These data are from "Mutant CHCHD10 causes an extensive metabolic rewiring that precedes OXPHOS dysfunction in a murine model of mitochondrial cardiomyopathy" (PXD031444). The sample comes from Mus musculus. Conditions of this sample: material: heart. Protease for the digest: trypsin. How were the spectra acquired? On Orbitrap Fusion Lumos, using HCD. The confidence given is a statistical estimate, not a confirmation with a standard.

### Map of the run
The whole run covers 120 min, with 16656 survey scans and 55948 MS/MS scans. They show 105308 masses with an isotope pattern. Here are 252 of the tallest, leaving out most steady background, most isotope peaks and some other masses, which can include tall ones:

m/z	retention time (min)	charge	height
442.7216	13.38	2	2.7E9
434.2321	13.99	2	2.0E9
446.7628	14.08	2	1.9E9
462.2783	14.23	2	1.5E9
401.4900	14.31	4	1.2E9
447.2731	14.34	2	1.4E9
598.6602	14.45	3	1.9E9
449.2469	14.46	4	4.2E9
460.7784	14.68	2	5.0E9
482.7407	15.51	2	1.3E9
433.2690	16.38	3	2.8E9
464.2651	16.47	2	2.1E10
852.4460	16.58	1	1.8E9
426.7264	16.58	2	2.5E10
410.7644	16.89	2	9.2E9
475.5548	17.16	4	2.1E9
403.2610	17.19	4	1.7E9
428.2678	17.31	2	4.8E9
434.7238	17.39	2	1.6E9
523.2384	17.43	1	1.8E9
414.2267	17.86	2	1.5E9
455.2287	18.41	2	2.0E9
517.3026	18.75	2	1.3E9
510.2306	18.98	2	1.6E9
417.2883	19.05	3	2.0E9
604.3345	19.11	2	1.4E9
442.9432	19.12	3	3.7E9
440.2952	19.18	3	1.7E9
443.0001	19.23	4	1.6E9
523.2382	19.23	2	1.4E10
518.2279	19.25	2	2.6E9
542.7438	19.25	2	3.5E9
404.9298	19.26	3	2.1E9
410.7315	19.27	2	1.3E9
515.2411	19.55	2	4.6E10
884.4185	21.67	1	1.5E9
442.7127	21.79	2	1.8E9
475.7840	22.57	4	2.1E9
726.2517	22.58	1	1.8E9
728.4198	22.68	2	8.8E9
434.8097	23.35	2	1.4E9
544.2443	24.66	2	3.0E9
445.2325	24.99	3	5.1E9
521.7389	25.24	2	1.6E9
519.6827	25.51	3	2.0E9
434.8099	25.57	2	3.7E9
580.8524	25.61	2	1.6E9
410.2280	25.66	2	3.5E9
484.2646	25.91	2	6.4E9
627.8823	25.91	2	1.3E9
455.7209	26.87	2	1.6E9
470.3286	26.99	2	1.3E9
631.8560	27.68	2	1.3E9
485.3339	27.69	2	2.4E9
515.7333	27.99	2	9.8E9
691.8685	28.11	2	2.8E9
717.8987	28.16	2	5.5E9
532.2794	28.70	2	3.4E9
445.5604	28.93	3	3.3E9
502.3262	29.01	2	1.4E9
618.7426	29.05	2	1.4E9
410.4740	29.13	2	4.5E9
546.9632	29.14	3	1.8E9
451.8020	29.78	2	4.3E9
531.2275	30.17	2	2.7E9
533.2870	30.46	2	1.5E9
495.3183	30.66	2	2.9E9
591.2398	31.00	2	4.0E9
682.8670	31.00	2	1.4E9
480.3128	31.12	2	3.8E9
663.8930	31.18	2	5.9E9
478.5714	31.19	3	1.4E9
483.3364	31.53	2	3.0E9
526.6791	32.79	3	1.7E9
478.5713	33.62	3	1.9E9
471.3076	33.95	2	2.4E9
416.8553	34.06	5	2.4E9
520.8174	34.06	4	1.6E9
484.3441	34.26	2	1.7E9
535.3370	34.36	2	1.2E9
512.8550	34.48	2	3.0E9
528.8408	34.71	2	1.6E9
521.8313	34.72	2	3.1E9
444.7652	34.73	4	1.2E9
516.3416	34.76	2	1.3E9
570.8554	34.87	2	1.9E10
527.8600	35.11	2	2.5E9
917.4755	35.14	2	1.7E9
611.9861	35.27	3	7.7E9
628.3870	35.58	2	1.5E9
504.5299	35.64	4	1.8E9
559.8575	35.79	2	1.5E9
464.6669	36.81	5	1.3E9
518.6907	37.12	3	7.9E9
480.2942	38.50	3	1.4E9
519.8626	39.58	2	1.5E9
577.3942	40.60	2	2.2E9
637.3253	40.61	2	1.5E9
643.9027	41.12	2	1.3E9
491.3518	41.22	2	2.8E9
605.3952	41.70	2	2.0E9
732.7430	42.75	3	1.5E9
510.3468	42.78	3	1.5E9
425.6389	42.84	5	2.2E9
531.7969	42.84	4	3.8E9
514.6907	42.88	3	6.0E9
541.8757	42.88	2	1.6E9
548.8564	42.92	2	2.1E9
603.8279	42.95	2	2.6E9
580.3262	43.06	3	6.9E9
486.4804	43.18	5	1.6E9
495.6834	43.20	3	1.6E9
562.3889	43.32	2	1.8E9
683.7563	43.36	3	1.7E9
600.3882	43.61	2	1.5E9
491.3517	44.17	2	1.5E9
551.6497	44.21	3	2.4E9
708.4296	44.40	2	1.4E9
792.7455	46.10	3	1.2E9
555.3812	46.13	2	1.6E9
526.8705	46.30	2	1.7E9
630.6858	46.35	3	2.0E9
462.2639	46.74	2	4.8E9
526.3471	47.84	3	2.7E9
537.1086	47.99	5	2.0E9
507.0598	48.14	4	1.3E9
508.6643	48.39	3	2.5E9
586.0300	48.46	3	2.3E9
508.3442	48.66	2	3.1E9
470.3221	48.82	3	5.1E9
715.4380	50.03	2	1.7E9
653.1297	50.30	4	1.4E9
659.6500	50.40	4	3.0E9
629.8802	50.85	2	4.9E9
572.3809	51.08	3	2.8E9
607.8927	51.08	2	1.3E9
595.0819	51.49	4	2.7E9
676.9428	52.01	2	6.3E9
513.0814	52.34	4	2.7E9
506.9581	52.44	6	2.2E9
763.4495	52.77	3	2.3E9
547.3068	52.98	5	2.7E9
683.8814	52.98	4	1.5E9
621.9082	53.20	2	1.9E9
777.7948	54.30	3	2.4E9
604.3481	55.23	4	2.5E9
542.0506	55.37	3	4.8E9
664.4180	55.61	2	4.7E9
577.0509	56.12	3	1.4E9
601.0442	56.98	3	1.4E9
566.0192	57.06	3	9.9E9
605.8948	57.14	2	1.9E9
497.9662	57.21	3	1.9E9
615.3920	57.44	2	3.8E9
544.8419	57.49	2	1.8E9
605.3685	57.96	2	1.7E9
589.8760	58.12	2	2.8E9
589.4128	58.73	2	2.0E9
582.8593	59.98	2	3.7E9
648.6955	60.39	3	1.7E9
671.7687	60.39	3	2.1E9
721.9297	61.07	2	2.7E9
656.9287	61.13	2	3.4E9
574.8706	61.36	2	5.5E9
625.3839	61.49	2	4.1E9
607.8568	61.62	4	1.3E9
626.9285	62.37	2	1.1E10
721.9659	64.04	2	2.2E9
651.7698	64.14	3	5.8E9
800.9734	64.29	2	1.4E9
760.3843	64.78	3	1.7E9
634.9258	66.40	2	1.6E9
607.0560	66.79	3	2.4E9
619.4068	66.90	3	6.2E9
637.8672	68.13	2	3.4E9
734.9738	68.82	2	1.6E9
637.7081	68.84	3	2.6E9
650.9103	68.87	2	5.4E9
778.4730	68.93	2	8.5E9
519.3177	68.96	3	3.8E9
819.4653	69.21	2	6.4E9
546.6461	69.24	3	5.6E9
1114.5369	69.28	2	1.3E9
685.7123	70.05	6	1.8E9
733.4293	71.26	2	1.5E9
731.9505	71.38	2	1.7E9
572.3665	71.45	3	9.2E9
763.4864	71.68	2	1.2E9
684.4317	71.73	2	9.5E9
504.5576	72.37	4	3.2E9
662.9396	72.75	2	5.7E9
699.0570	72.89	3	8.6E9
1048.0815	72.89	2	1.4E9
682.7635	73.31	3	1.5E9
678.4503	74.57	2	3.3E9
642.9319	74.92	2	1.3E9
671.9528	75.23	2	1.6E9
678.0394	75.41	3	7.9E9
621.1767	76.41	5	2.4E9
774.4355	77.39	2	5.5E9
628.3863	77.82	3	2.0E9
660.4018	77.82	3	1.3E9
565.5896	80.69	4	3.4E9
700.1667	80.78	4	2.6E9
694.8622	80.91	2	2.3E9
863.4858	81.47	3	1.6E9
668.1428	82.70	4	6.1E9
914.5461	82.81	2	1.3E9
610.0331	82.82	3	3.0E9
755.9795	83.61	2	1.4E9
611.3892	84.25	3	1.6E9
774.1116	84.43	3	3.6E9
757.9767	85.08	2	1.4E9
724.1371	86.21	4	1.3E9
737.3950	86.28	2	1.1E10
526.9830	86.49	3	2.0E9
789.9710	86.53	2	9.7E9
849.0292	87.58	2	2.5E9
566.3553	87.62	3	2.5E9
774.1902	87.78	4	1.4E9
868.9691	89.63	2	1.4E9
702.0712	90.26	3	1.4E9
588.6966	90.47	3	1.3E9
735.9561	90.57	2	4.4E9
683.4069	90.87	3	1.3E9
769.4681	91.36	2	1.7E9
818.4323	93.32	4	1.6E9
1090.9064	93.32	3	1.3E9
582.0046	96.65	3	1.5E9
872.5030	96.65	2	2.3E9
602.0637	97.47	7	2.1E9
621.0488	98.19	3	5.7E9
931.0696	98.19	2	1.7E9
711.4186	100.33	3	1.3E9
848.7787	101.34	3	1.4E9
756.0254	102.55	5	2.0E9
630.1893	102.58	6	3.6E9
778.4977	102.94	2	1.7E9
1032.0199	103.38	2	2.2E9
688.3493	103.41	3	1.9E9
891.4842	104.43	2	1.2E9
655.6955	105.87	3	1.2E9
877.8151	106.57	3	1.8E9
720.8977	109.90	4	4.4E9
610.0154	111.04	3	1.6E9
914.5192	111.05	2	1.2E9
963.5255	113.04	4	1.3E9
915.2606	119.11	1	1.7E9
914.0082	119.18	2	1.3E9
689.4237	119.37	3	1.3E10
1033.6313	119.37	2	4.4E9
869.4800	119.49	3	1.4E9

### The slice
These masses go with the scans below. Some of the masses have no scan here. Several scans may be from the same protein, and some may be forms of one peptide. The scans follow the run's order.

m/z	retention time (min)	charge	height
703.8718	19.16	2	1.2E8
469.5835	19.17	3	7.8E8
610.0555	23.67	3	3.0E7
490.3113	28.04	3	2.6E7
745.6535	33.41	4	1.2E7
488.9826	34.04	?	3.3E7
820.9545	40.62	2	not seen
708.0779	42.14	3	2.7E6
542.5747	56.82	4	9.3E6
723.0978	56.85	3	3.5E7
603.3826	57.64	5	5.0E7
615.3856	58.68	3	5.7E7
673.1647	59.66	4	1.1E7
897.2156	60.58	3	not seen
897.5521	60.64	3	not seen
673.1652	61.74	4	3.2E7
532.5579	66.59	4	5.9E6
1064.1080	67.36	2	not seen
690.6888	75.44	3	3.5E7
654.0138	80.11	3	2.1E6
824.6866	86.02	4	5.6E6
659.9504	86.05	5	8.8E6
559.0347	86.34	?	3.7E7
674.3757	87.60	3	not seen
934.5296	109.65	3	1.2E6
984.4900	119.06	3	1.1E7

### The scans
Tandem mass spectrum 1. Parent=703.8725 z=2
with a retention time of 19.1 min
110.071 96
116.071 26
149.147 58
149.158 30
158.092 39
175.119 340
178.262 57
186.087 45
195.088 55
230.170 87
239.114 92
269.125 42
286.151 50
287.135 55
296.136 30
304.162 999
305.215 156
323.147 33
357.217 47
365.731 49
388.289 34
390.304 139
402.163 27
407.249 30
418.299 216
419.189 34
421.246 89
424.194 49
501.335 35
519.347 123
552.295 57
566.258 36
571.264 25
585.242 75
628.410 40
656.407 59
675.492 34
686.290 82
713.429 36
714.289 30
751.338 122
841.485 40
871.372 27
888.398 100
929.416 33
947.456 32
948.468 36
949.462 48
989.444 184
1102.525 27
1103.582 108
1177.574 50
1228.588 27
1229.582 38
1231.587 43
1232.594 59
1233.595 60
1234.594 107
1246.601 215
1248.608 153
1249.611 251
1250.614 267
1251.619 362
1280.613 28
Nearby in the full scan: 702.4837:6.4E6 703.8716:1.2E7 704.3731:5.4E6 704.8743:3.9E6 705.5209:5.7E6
Fragment assignments:
110.071: imm(H)
158.092: y1-NH3
175.119: y1
186.087: internal-GQ
195.088: internal-HG
239.114: internal-TH
286.151: y2-H2O
287.135: y2-NH3
296.136: internal-THG
304.162: y2
305.215: whole tag
323.147: internal-HGQ
357.217: b4²⁺
390.304: a1
402.163: y3-NH3
418.299: b1
419.189: y3
421.246: b5²⁺
424.194: internal-THGQ
501.335: b2-H2O
519.347: b2
552.295: b7²⁺
566.258: y4
628.410: a3
656.407: b3
713.429: b4
751.338: y6
841.485: b5
871.372: y7-NH3
888.398: y7
989.444: y8
1103.582: b7
Candidate peptides:
1) [TMTpro]-ITHGQFDER, probability 99%
Protein: Creatine kinase S-type, mitochondrial (Ckmt2, Q6P8J7)

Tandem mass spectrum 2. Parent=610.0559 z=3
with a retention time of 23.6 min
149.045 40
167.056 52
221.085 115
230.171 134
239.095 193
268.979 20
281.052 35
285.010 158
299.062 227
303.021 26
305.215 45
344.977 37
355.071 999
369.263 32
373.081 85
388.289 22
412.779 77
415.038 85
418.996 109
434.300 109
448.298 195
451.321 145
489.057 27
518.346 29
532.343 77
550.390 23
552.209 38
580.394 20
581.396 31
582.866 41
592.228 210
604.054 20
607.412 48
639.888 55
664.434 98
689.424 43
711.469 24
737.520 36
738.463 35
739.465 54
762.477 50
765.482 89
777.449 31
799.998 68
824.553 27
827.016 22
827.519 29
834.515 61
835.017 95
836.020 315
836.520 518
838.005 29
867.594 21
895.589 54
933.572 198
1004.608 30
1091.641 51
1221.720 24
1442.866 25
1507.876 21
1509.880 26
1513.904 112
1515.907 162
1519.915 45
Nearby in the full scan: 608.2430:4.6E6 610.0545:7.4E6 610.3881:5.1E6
Fragment assignments:
305.215: whole tag
369.263: b1²⁺
412.779: b2²⁺
448.298: b3²⁺
451.321: y1
532.343: b5²⁺
550.390: y2
582.866: b6²⁺
604.054: precursor-H2O³⁺
607.412: y3
639.888: b8²⁺
664.434: y4
689.424: b9²⁺
737.520: b1
765.482: y5
824.553: b2
836.520: y6
867.594: a3
895.589: b3
933.572: y7
1004.608: y8
1091.641: y9
Candidate peptides:
1) [TMTpro]-K[TMTpro]SAPATGGVK[TMTpro], probability 99%
Protein: Histone H3.1 (H3c1, P68433) (or a close relative)

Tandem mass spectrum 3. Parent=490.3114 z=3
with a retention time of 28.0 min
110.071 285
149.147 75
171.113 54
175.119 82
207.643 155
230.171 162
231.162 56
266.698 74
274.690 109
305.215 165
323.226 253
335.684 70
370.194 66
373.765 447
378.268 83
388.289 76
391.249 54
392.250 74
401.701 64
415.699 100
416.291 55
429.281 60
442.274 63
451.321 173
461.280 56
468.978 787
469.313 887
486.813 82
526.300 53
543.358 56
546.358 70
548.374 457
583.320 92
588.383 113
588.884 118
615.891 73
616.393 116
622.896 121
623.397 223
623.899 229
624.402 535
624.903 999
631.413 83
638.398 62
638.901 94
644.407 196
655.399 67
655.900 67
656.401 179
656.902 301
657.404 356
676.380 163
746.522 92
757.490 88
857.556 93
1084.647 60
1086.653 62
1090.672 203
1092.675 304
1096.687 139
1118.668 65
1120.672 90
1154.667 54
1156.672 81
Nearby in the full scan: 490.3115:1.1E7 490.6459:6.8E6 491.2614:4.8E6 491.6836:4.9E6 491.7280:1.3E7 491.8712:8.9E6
Fragment assignments:
231.162: b1²⁺
274.690: y2²⁺
305.215: whole tag
451.321: y1
461.280: b5²⁺
468.978: precursor-CH4SO³⁺
469.313: precursor-CH4SO³⁺+i
543.358: b2-NH3
548.374: y2
631.413: y3-CH4SO
644.407: b3-NH3
757.490: b4-NH3
857.556: b5-CH4SO
Candidate peptides:
1) [TMTpro]-RVTIM[Oxidation]PK[TMTpro], probability 90%
Protein: Histone H3.1 (H3c1, P68433) (or a close relative)

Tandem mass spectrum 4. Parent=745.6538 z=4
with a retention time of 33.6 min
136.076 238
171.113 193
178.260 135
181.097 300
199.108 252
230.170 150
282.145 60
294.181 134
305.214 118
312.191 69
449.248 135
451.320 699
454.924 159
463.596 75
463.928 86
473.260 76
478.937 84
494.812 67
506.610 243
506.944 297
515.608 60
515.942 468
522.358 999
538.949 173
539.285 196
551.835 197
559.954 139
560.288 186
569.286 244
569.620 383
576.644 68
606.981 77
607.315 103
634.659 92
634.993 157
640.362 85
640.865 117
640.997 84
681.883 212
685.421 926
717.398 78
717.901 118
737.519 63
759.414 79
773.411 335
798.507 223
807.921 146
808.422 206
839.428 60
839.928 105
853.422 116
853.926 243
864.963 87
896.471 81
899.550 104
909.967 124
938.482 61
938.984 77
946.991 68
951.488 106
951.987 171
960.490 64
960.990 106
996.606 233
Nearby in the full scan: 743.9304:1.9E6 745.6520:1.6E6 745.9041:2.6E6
Fragment assignments:
136.076: imm(Y)
294.181: internal-LTP-H2O
305.214: whole tag
312.191: internal-LTP
451.320: y1
494.812: b3²⁺
522.358: y2
551.835: b4²⁺
685.421: y3
737.519: b1
798.507: y4
899.550: y5
996.606: y6
Candidate peptides:
1) [TMTpro]-K[TMTpro]HNNC[Carbamidomethyl]M[Oxidation]AEC[Carbamidomethyl]LTPTIYAK[TMTpro], probability 90%
Protein: Creatine kinase S-type, mitochondrial (Ckmt2, Q6P8J7)

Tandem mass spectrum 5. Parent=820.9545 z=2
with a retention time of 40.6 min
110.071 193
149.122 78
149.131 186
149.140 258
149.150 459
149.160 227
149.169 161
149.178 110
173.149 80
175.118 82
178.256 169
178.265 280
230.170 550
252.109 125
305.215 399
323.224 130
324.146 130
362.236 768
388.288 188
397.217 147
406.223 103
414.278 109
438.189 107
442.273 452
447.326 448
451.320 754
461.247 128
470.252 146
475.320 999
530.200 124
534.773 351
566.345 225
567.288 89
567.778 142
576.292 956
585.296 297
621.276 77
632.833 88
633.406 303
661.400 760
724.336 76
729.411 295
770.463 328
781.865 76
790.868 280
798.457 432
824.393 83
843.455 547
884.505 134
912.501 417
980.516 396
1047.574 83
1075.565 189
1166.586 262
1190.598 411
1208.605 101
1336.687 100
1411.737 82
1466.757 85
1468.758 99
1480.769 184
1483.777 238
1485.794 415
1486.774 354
Fragment assignments:
110.071: imm(H)
252.109: internal-HN
305.215: whole tag
324.146: internal-WH
362.236: b1
438.189: internal-WHN
447.326: a2
451.320: y1
475.320: b2
530.200: internal-HNYD
566.345: y2
633.406: a3
661.400: b3
729.411: y3
770.463: a4
798.457: b4
843.455: y4
884.505: a5
912.501: b5
980.516: y5
1047.574: a6
1075.565: b6
1166.586: y6
1190.598: b7
Candidate peptides:
1) [TMTpro]-GIWHNYDK[TMTpro], probability 99%
Protein: Creatine kinase S-type, mitochondrial (Ckmt2, Q6P8J7)

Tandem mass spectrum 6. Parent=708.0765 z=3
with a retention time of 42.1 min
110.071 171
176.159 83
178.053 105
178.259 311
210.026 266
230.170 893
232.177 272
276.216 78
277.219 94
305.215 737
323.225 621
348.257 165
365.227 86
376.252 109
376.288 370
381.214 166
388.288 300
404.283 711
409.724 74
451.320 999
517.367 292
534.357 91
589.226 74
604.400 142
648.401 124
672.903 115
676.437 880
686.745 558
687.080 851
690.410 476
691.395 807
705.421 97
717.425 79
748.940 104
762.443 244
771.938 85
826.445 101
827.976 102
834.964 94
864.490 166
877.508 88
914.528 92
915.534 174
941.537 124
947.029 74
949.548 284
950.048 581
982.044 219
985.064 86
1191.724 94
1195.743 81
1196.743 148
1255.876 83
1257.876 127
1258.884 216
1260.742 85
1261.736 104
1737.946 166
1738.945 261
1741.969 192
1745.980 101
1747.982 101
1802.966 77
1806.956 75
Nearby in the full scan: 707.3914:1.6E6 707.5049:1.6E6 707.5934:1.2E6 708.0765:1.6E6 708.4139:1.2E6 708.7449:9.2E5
Fragment assignments:
305.215: whole tag
376.288: a1
404.283: b1
451.320: y1
517.367: b2
534.357: y2-CH4SO
604.400: b3
648.401: y3-CH4SO
686.745: precursor-CH4SO³⁺
687.080: precursor-CH4SO³⁺+i
705.421: y4-CH4SO
717.425: b4-H2O
762.443: y5-CH4SO
826.445: y5
864.490: b5
Candidate peptides:
1) [TMTpro]-VISMEK[TMTpro]GGNM[Oxidation]K[TMTpro], probability 99%
Protein: Creatine kinase S-type, mitochondrial (Ckmt2, Q6P8J7) (or a close relative)

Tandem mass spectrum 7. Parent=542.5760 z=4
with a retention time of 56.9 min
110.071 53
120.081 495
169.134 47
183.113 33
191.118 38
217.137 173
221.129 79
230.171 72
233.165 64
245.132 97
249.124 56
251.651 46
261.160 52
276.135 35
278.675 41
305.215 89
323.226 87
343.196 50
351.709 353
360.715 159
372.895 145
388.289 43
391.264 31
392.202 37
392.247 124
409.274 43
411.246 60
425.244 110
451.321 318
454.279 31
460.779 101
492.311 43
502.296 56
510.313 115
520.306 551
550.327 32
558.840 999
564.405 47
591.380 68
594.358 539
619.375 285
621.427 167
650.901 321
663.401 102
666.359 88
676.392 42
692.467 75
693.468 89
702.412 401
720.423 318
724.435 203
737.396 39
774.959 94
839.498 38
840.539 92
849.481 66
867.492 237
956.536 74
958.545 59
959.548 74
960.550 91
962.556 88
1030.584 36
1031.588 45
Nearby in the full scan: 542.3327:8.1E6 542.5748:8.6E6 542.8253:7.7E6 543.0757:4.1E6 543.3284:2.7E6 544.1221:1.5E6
Fragment assignments:
120.081: imm(F)
221.129: internal-TF-CO
233.165: internal-FL-CO
249.124: internal-TF
261.160: internal-FL
305.215: whole tag
372.895: y7³⁺
392.247: b1
451.321: y1
454.279: internal-PVTR
460.779: y5²⁺
492.311: a2
502.296: b2-H2O
510.313: y6²⁺
520.306: b2
550.327: y7-NH3²⁺
558.840: y7²⁺
591.380: a3
594.358: y8²⁺
619.375: b3
650.901: y9²⁺
663.401: y3
666.359: internal-PVTRPD
702.412: b4-H2O
720.423: b4
724.435: y10²⁺
774.959: y11²⁺
839.498: a5
849.481: b5-H2O
867.492: b5
Candidate peptides:
1) [TMTpro]-SQVTFLAPVTRPDK[TMTpro], probability 99%
Protein: Oxaloacetate tautomerase Fahd2a, mitochondrial (Fahd2a, Q3TC72)

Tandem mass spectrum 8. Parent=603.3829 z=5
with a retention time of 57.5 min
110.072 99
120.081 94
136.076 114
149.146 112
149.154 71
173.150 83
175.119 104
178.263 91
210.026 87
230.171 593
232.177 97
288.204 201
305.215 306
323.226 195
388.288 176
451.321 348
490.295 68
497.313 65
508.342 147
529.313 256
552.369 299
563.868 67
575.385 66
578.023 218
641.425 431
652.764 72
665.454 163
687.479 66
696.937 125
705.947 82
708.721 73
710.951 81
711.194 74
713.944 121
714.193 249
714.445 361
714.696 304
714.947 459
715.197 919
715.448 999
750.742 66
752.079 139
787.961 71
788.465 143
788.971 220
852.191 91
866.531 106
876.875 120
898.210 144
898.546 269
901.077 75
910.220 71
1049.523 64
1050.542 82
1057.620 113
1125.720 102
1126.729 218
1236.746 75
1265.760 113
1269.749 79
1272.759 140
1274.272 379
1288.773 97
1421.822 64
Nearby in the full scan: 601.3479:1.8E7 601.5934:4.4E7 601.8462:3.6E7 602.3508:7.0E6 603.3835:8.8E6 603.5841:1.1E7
Fragment assignments: no assignments
Candidate peptides: unknown

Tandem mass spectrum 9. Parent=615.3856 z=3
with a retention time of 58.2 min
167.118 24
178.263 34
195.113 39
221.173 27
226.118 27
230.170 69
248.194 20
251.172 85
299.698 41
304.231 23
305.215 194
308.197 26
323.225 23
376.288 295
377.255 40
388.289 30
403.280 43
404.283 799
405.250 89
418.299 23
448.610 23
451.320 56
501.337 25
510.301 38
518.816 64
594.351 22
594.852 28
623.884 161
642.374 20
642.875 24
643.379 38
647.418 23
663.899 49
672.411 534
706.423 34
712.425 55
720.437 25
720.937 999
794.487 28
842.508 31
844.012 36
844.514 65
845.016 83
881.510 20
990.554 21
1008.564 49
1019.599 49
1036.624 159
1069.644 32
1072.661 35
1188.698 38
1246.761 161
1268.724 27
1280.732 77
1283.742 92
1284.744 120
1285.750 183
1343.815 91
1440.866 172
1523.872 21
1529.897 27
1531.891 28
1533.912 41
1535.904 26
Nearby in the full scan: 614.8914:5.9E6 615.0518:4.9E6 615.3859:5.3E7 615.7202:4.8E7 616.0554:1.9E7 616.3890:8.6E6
Fragment assignments:
167.118: internal-PP-CO
195.113: internal-PP
226.118: internal-PQ
305.215: whole tag
308.197: internal-PPL
376.288: a1
404.283: b1
405.250: internal-PPPL
448.610: y9³⁺
451.320: y1
501.337: b2
510.301: y6-NH3²⁺
518.816: y6²⁺
623.884: y8²⁺
647.418: y3-NH3
663.899: y9-NH3²⁺
672.411: y9²⁺
712.425: y10-NH3²⁺
720.937: y10²⁺
794.487: y4-NH3
1019.599: y6-NH3
1036.624: y6
1246.761: y8
1343.815: y9
1440.866: y10
Candidate peptides:
1) [TMTpro]-VPPPLPQFGRK[TMTpro], probability 99%
Protein: Creatine kinase S-type, mitochondrial (Ckmt2, Q6P8J7)

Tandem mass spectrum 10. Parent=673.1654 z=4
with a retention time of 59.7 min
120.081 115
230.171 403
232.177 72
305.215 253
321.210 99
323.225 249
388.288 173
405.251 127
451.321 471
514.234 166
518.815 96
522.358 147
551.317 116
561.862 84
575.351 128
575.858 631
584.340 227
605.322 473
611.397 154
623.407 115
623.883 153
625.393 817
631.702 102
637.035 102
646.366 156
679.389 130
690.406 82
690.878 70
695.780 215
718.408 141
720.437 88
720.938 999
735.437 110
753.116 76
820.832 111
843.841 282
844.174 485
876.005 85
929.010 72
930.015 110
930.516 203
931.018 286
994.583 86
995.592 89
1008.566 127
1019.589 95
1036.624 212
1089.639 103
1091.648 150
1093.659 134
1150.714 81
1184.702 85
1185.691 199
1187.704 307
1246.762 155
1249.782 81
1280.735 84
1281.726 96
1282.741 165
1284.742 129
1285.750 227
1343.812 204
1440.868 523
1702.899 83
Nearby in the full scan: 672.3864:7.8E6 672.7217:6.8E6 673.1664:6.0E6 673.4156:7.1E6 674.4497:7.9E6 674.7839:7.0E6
Compared with scan 9, the neutral mass is about 845.50 Da heavier. Recurring here: scan 9's y1, y6, y6²⁺, y8, y8²⁺, y9, y10 and y10²⁺. Moved by the same mass: scan 9's b1 to 1249.782 (b6 here).
Fragment assignments:
120.081: imm(F)
305.215: whole tag
405.251: internal-PPPL
451.321: y1
518.815: y6²⁺
575.858: b5²⁺
605.322: b3
623.883: y8²⁺
625.393: b6²⁺
695.780: y13³⁺
718.408: b4
720.938: y10²⁺
1019.589: y6-NH3
1036.624: y6
1150.714: b5
1246.762: y8
1249.782: b6
1343.812: y9
1440.868: y10
Candidate peptides:
1) [TMTpro]-GQDIK[TMTpro]VPPPLPQFGRK[TMTpro], probability 99%
Protein: Creatine kinase S-type, mitochondrial (Ckmt2, Q6P8J7)

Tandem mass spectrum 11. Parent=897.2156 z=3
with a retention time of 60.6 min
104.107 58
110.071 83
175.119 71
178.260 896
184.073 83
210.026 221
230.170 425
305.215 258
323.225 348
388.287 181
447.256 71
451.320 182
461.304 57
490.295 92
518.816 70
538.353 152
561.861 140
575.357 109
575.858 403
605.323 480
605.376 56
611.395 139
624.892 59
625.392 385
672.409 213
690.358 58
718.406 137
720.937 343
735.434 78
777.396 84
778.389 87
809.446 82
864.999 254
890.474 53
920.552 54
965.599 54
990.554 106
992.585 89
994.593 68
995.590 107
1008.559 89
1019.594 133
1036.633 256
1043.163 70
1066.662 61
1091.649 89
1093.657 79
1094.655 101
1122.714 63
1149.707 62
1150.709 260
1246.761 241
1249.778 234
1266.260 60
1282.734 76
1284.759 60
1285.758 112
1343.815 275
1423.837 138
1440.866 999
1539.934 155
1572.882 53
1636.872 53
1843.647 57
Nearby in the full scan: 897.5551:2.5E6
Same neutral mass as scan 10, at another charge. The peaks in common include that scan's b6²⁺, y1, y6, y6²⁺, y8, y9, y10 and y10²⁺.
Fragment assignments:
305.215: whole tag
451.320: y1
490.295: b2
518.816: y6²⁺
575.357: y7²⁺
575.858: b5²⁺
605.323: b3
625.392: b6²⁺
672.409: y9²⁺
718.406: b4
720.937: y10²⁺
1019.594: y6-NH3
1036.633: y6
1043.163: y13²⁺
1122.714: a5
1149.707: y7
1150.709: b5
1246.761: y8
1249.778: b6
1343.815: y9
1423.837: y10-NH3
1440.866: y10
1539.934: y11
Candidate peptides:
1) [TMTpro]-GQDIK[TMTpro]VPPPLPQFGRK[TMTpro], probability 99%
Protein: Creatine kinase S-type, mitochondrial (Ckmt2, Q6P8J7)

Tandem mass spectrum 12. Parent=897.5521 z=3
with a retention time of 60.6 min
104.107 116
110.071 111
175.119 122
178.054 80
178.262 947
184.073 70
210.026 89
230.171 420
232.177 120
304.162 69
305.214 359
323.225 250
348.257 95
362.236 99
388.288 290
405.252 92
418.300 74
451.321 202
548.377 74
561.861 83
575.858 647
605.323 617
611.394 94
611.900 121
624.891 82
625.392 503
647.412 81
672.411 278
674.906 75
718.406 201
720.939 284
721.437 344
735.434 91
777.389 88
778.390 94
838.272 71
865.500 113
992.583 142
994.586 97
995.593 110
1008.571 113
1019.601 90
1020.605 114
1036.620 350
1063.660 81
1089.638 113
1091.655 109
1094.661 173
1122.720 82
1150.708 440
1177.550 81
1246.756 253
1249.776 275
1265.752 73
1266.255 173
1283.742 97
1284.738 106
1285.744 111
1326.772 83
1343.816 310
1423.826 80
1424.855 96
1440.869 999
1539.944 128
Fragment assignments:
305.214: whole tag
362.236: b1
405.252: internal-PPPL
451.321: y1
575.858: b5²⁺
605.323: b3
625.392: b6²⁺
647.412: y3-NH3
672.411: y9²⁺
718.406: b4
720.939: y10²⁺
721.437: y10²⁺+i
1019.601: y6-NH3
1020.605: y6-NH3+i
1036.620: y6
1122.720: a5
1150.708: b5
1246.756: y8
1249.776: b6
1343.816: y9
1440.869: y10
1539.944: y11
Candidate peptides:
1) [TMTpro]-GQDIK[TMTpro]VPPPLPQFGRK[TMTpro] at M+1, probability 99%
Protein: Creatine kinase S-type, mitochondrial (Ckmt2, Q6P8J7)

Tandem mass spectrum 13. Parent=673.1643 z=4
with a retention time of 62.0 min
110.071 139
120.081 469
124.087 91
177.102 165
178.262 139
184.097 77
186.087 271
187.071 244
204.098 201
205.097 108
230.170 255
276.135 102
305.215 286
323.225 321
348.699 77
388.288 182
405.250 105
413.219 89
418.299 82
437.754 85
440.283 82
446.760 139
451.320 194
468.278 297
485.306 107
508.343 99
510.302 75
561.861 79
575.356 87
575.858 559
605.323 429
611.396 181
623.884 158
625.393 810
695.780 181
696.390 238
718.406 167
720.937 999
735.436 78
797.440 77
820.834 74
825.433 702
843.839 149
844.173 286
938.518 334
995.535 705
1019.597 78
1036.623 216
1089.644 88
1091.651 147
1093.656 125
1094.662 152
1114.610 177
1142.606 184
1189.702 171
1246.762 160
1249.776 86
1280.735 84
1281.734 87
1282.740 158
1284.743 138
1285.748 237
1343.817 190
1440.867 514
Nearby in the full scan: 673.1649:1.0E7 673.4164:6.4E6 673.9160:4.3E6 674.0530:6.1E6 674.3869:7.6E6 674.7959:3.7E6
The same neutral mass as scan 11, in a different charge state. Recurring here: scan 11's b6²⁺, y1, y6, y7²⁺, y8, y9, y10 and y10²⁺.
Fragment assignments:
120.081: imm(F)
177.102: internal-FG-CO
205.097: internal-FG
276.135: internal-QF
305.215: whole tag
405.250: internal-PPPL
451.320: y1
510.302: y6-NH3²⁺
575.356: y7²⁺
575.858: b5²⁺
605.323: b3
623.884: y8²⁺
625.393: b6²⁺
695.780: y13³⁺
718.406: b4
720.937: y10²⁺
1019.597: y6-NH3
1036.623: y6
1246.762: y8
1249.776: b6
1343.817: y9
1440.867: y10
Candidate peptides:
1) [TMTpro]-GQDIK[TMTpro]VPPPLPQFGRK[TMTpro], probability 98%
Protein: Creatine kinase S-type, mitochondrial (Ckmt2, Q6P8J7)

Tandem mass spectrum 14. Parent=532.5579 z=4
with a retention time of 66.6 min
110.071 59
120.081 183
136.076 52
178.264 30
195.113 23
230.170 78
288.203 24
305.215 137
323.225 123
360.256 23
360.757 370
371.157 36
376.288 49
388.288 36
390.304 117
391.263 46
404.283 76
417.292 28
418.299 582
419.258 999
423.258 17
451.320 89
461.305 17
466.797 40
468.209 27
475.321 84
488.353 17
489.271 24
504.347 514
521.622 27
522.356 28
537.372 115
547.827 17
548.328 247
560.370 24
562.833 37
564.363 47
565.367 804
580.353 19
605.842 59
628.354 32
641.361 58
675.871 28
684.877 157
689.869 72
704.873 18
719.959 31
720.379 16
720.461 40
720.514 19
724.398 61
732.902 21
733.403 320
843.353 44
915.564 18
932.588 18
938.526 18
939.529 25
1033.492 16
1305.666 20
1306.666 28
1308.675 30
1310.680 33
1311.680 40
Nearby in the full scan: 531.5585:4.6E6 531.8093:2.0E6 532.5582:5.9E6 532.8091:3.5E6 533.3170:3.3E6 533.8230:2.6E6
Fragment assignments:
120.081: imm(F)
136.076: imm(Y)
195.113: internal-PP
305.215: whole tag
360.757: y3²⁺
371.157: internal-PSAD
390.304: a1
418.299: b1
451.320: y1
466.797: y5²⁺
468.209: internal-PPSAD
489.271: y10³⁺
521.622: y11³⁺
537.372: a2
548.328: y6²⁺
565.367: b2
605.842: y7²⁺
641.361: y8²⁺
675.871: y9-H2O²⁺
684.877: y9²⁺
724.398: y10-H2O²⁺
733.403: y10²⁺
915.564: y5-NH3
932.588: y5
Candidate peptides:
1) [TMTpro]-LFPPSADYPDLRK[TMTpro], probability 99%
Protein: Creatine kinase S-type, mitochondrial (Ckmt2, Q6P8J7)

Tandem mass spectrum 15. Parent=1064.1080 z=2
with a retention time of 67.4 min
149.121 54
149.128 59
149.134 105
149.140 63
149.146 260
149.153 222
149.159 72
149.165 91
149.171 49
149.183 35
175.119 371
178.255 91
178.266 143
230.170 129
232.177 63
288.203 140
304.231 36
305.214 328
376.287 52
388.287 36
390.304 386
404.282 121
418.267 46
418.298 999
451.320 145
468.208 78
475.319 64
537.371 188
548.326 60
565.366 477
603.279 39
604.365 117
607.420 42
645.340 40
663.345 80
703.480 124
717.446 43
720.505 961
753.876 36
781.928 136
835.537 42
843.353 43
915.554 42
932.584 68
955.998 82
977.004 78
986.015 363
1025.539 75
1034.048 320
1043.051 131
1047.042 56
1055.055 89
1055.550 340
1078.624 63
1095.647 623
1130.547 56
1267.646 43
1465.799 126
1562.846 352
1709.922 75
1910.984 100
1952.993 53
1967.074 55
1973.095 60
Same neutral mass as scan 14, at another charge. The peaks in common include that scan's b1, b2, y1, y5 and y6²⁺.
Fragment assignments:
305.214: whole tag
390.304: a1
418.298: b1
451.320: y1
468.208: internal-PPSAD
537.371: a2
548.326: y6²⁺
565.366: b2
607.420: y2
703.480: y3-NH3
720.505: y3
781.928: y11²⁺
835.537: y4
915.554: y5-NH3
932.584: y5
1078.624: y6-NH3
1095.647: y6
1465.799: y10
1562.846: y11
1709.922: y12
Candidate peptides:
1) [TMTpro]-LFPPSADYPDLRK[TMTpro], probability 99%
Protein: Creatine kinase S-type, mitochondrial (Ckmt2, Q6P8J7)

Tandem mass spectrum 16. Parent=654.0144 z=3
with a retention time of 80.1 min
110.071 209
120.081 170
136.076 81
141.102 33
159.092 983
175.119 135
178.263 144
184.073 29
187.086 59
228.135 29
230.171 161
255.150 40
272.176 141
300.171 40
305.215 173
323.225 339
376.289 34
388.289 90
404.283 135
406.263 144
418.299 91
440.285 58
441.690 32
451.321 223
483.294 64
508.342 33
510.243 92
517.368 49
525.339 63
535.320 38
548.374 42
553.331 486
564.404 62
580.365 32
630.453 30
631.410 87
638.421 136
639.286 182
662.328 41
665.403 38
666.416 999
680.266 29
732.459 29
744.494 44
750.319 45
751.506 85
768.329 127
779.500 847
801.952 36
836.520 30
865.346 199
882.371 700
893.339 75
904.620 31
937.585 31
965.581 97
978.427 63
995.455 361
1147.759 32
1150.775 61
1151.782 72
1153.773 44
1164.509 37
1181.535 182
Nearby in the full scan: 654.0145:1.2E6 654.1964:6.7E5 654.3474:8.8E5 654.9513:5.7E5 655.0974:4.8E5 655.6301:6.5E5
Fragment assignments:
110.071: imm(H)
120.081: imm(F)
159.092: imm(W)
175.119: y1
228.135: internal-IN
272.176: internal-IW-CO
300.171: internal-IW
305.215: whole tag
406.263: b1
441.690: y7²⁺
510.243: y4
525.339: a2
535.320: b2-H2O
553.331: b2
638.421: a3
639.286: y5
666.416: b3
750.319: y6-H2O
751.506: a4
768.329: y6
779.500: b4
865.346: y7-NH3
882.371: y7
937.585: a5
965.581: b5
978.427: y8-NH3
995.455: y8
1164.509: y9-NH3
1181.535: y9
Candidate peptides:
1) [TMTpro]-TFLIWINEED[Dehydrated]HTR, probability 45%
2) [TMTpro]-TFLIWINEEDHT[Dehydrated]R, probability 35%
Protein: Creatine kinase S-type, mitochondrial (Ckmt2, Q6P8J7)

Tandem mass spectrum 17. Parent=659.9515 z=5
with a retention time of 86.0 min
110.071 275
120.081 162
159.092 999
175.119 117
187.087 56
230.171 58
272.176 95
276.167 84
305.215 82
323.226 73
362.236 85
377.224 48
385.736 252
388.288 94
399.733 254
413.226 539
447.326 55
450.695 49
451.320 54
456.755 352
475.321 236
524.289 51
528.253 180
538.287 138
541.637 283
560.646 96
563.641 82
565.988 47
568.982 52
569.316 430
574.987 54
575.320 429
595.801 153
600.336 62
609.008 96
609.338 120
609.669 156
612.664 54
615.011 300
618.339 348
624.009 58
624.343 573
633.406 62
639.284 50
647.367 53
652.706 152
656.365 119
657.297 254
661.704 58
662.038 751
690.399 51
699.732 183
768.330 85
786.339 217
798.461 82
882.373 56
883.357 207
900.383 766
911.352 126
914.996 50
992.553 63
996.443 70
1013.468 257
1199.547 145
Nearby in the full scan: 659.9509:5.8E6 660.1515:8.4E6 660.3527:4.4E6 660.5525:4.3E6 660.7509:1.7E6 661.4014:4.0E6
Compared with scan 5, the neutral mass is about 1654.83 Da heavier. Recurring here: scan 5's b1, b2 and b4.
Fragment assignments:
110.071: imm(H)
120.081: imm(F)
159.092: imm(W)
175.119: y1
276.167: y2
305.215: whole tag
362.236: b1
399.733: b4²⁺
413.226: y3
447.326: a2
450.695: y7²⁺
456.755: b5²⁺
475.321: b2
528.253: y4
538.287: b6²⁺
541.637: b8³⁺
575.320: b9³⁺
595.801: b7²⁺
624.343: b10³⁺
633.406: a3
639.284: y5-H2O
657.297: y5
662.038: b11³⁺
699.732: b12³⁺
768.330: y6-H2O
786.339: y6
798.461: b4
882.373: y7-H2O
883.357: y7-NH3
900.383: y7
992.553: b11²⁺
996.443: y8-NH3
1013.468: y8
1199.547: y9
Candidate peptides:
1) [TMTpro]-GIWHNYDK[TMTpro]TFLIWINEEDHTR, probability 99%
Protein: Creatine kinase S-type, mitochondrial (Ckmt2, Q6P8J7)

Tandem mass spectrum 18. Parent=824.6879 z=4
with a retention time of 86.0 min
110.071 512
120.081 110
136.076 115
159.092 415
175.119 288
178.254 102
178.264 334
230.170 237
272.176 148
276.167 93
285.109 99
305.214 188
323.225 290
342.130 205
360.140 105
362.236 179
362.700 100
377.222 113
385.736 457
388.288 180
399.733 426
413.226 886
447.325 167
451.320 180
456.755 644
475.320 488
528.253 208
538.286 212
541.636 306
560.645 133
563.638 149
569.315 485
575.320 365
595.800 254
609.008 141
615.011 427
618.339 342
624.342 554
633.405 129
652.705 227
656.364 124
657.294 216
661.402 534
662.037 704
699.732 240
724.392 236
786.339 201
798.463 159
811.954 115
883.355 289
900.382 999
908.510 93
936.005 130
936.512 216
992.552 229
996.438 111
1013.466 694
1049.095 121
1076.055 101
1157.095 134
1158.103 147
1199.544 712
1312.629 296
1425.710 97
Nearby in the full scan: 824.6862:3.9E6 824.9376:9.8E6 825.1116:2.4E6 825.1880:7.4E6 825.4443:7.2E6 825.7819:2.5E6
The same neutral mass as scan 17, at another charge and at about the same time. The peaks in common include scan 17's y2, y3, y4, y5, y6, y7, y8 and y9.
Fragment assignments:
110.071: imm(H)
120.081: imm(F)
136.076: imm(Y)
159.092: imm(W)
175.119: y1
276.167: y2
305.214: whole tag
362.236: b1
399.733: b4²⁺
413.226: y3
447.325: a2
456.755: b5²⁺
475.320: b2
528.253: y4
538.286: b6²⁺
541.636: b8³⁺
575.320: b9³⁺
595.800: b7²⁺
624.342: b10³⁺
633.405: a3
657.294: y5
661.402: b3
662.037: b11³⁺
699.732: b12³⁺
786.339: y6
798.463: b4
811.954: b8²⁺
883.355: y7-NH3
900.382: y7
936.005: b10²⁺
936.512: b10²⁺+i
992.552: b11²⁺
996.438: y8-NH3
1013.466: y8
1049.095: b12²⁺
1199.544: y9
1312.629: y10
1425.710: y11
Candidate peptides:
1) [TMTpro]-GIWHNYDK[TMTpro]TFLIWINEEDHTR, probability 99%
Protein: Creatine kinase S-type, mitochondrial (Ckmt2, Q6P8J7)

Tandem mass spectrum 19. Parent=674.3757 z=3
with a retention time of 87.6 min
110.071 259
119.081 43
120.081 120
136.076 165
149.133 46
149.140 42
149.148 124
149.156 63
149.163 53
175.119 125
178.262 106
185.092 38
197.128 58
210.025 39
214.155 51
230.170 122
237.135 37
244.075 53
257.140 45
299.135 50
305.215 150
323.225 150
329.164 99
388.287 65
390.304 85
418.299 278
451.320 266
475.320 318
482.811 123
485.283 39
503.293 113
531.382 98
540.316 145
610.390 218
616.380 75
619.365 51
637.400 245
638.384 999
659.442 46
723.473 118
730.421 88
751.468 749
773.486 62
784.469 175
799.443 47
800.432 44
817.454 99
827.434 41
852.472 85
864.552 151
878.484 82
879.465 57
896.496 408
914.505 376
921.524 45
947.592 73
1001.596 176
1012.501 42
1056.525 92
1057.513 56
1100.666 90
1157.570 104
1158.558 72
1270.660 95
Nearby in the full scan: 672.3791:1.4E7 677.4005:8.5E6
Fragment assignments: no assignments
Candidate peptides: not identified

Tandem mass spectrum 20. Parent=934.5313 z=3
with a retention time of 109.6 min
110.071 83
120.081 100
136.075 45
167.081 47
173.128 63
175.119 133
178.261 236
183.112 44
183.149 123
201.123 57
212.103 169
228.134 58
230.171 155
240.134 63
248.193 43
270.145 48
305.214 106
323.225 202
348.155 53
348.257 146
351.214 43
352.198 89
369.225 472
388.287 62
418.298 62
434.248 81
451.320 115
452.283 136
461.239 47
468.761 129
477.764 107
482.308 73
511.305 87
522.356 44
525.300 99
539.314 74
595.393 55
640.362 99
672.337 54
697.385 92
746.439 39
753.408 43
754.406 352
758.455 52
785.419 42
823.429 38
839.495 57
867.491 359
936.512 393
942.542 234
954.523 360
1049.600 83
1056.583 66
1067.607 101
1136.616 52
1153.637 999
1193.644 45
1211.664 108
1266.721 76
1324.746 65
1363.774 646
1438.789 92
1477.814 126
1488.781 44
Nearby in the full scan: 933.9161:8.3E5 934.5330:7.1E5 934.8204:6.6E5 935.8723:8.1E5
Fragment assignments:
120.081: imm(F)
136.075: imm(Y)
173.128: internal-LS-CO
175.119: y1
183.112: internal-LS-H2O
201.123: internal-LS
212.103: internal-NP
228.134: internal-LN
305.214: whole tag
348.155: internal-PSY
351.214: y3-H2O
352.198: y3-NH3
369.225: y3
452.283: b1
461.239: internal-PSYL
482.308: y4
539.314: b2
595.393: y5
640.362: b3
672.337: internal-PNPSYL
697.385: b4
754.406: b5
758.455: y6
839.495: a6
867.491: b6
936.512: b7-H2O
942.542: y8
954.523: b7
1049.600: b8-H2O
1056.583: y9
1067.607: b8
1153.637: y10
1193.644: b10-H2O
1211.664: b10
1266.721: y11
1324.746: b11
1363.774: y12
1438.789: b12
1477.814: y13
Candidate peptides:
1) [TMTpro]-FSTGGLSISGLNPLPNPSYLLPPR, probability 90%
Protein: Alpha-internexin (Ina, P46660)

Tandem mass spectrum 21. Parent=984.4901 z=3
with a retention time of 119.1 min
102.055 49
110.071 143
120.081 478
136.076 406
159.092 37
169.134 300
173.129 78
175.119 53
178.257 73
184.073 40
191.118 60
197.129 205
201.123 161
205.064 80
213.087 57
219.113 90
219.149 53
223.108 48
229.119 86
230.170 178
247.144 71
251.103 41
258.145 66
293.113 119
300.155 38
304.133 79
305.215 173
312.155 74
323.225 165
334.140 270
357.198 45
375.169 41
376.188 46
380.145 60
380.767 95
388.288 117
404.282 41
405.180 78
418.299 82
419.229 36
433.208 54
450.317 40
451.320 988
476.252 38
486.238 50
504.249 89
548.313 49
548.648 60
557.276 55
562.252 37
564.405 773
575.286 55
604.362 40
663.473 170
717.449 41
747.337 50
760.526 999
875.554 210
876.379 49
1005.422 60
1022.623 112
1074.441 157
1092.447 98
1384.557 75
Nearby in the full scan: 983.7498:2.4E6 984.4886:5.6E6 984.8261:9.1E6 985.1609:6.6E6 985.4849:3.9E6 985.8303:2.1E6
Fragment assignments:
102.055: imm(E)
120.081: imm(F)
136.076: imm(Y)
169.134: internal-PV-CO
173.129: a2
191.118: internal-FA-CO
197.129: internal-PV
201.123: b2
205.064: internal-GM[Oxidation]
213.087: internal-DP
219.113: internal-FA
219.149: internal-VF-CO
223.108: internal-SY-CO
229.119: internal-EV
247.144: internal-VF
251.103: internal-SY
258.145: b3
293.113: internal-YE
300.155: internal-ADL
304.133: internal-VGM[Oxidation]
305.215: whole tag
312.155: internal-DPV
334.140: internal-FAD
375.169: internal-GM[Oxidation]VA
376.188: internal-EVF
380.145: internal-ESY
380.767: y4²⁺
405.180: b4
433.208: internal-VFAD
451.320: y1
476.252: a5
486.238: b5-H2O
504.249: b5
557.276: b6-H2O
564.405: y2
575.286: b6
663.473: y3
747.337: b8
760.526: y4
875.554: y5
876.379: b9
1005.422: b10
1022.623: y6
1074.441: b11-H2O
1092.447: b11
1384.557: b13
Candidate peptides:
1) TVGM[Oxidation]VAGDEESYEVFADLFDPVIK[TMTpro], probability 99%
Protein: Creatine kinase S-type, mitochondrial (Ckmt2, Q6P8J7)

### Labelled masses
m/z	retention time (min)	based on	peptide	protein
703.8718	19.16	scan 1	[TMTpro]-ITHGQFDER	Ckmt2
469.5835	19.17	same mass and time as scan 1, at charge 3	[TMTpro]-ITHGQFDER	Ckmt2
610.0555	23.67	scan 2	[TMTpro]-K[TMTpro]SAPATGGVK[TMTpro]	H3c1 (or a close relative)
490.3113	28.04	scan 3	[TMTpro]-RVTIM[Oxidation]PK[TMTpro]	H3c1 (or a close relative)
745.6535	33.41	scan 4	[TMTpro]-K[TMTpro]HNNC[Carbamidomethyl]M[Oxidation]AEC[Carbamidomethyl]LTPTIYAK[TMTpro]	Ckmt2
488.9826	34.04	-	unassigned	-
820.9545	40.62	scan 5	[TMTpro]-GIWHNYDK[TMTpro]	Ckmt2
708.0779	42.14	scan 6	[TMTpro]-VISMEK[TMTpro]GGNM[Oxidation]K[TMTpro]	Ckmt2 (or a close relative)
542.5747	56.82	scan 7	[TMTpro]-SQVTFLAPVTRPDK[TMTpro]	Fahd2a
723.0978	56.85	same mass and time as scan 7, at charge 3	[TMTpro]-SQVTFLAPVTRPDK[TMTpro]	Fahd2a
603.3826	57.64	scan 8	unassigned	-
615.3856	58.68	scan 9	[TMTpro]-VPPPLPQFGRK[TMTpro]	Ckmt2
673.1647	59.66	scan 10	[TMTpro]-GQDIK[TMTpro]VPPPLPQFGRK[TMTpro]	Ckmt2
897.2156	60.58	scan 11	[TMTpro]-GQDIK[TMTpro]VPPPLPQFGRK[TMTpro]	Ckmt2
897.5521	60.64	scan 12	[TMTpro]-GQDIK[TMTpro]VPPPLPQFGRK[TMTpro] at M+1	Ckmt2
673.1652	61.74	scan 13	[TMTpro]-GQDIK[TMTpro]VPPPLPQFGRK[TMTpro]	Ckmt2
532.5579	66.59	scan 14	[TMTpro]-LFPPSADYPDLRK[TMTpro]	Ckmt2
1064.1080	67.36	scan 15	[TMTpro]-LFPPSADYPDLRK[TMTpro]	Ckmt2
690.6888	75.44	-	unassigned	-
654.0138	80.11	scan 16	[TMTpro]-TFLIWINEED[Dehydrated]HTR (site uncertain)	Ckmt2
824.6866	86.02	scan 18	[TMTpro]-GIWHNYDK[TMTpro]TFLIWINEEDHTR	Ckmt2
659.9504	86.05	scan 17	[TMTpro]-GIWHNYDK[TMTpro]TFLIWINEEDHTR	Ckmt2
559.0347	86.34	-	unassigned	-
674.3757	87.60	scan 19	unassigned	-
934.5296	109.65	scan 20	[TMTpro]-FSTGGLSISGLNPLPNPSYLLPPR	Ina
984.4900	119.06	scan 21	TVGM[Oxidation]VAGDEESYEVFADLFDPVIK[TMTpro]	Ckmt2

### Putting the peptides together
- Scans 1, 4, 5, 6, 9, 10, 11, 12, 13, 14, 15, 16, 17, 18 and 21: 10 peptides of Creatine kinase S-type, mitochondrial (Ckmt2, Q6P8J7). These scans cover residues 47-75, 105-128, 150-158, 250-281 and 404-419 of its 419 residues. 1 of the peptides could also come from a close relative.
- Scans 2 and 3: 2 peptides of Histone H3.1 (H3c1, P68433). These scans cover residues 28-37 and 117-123 of its 136 residues. Each could also come from a close relative.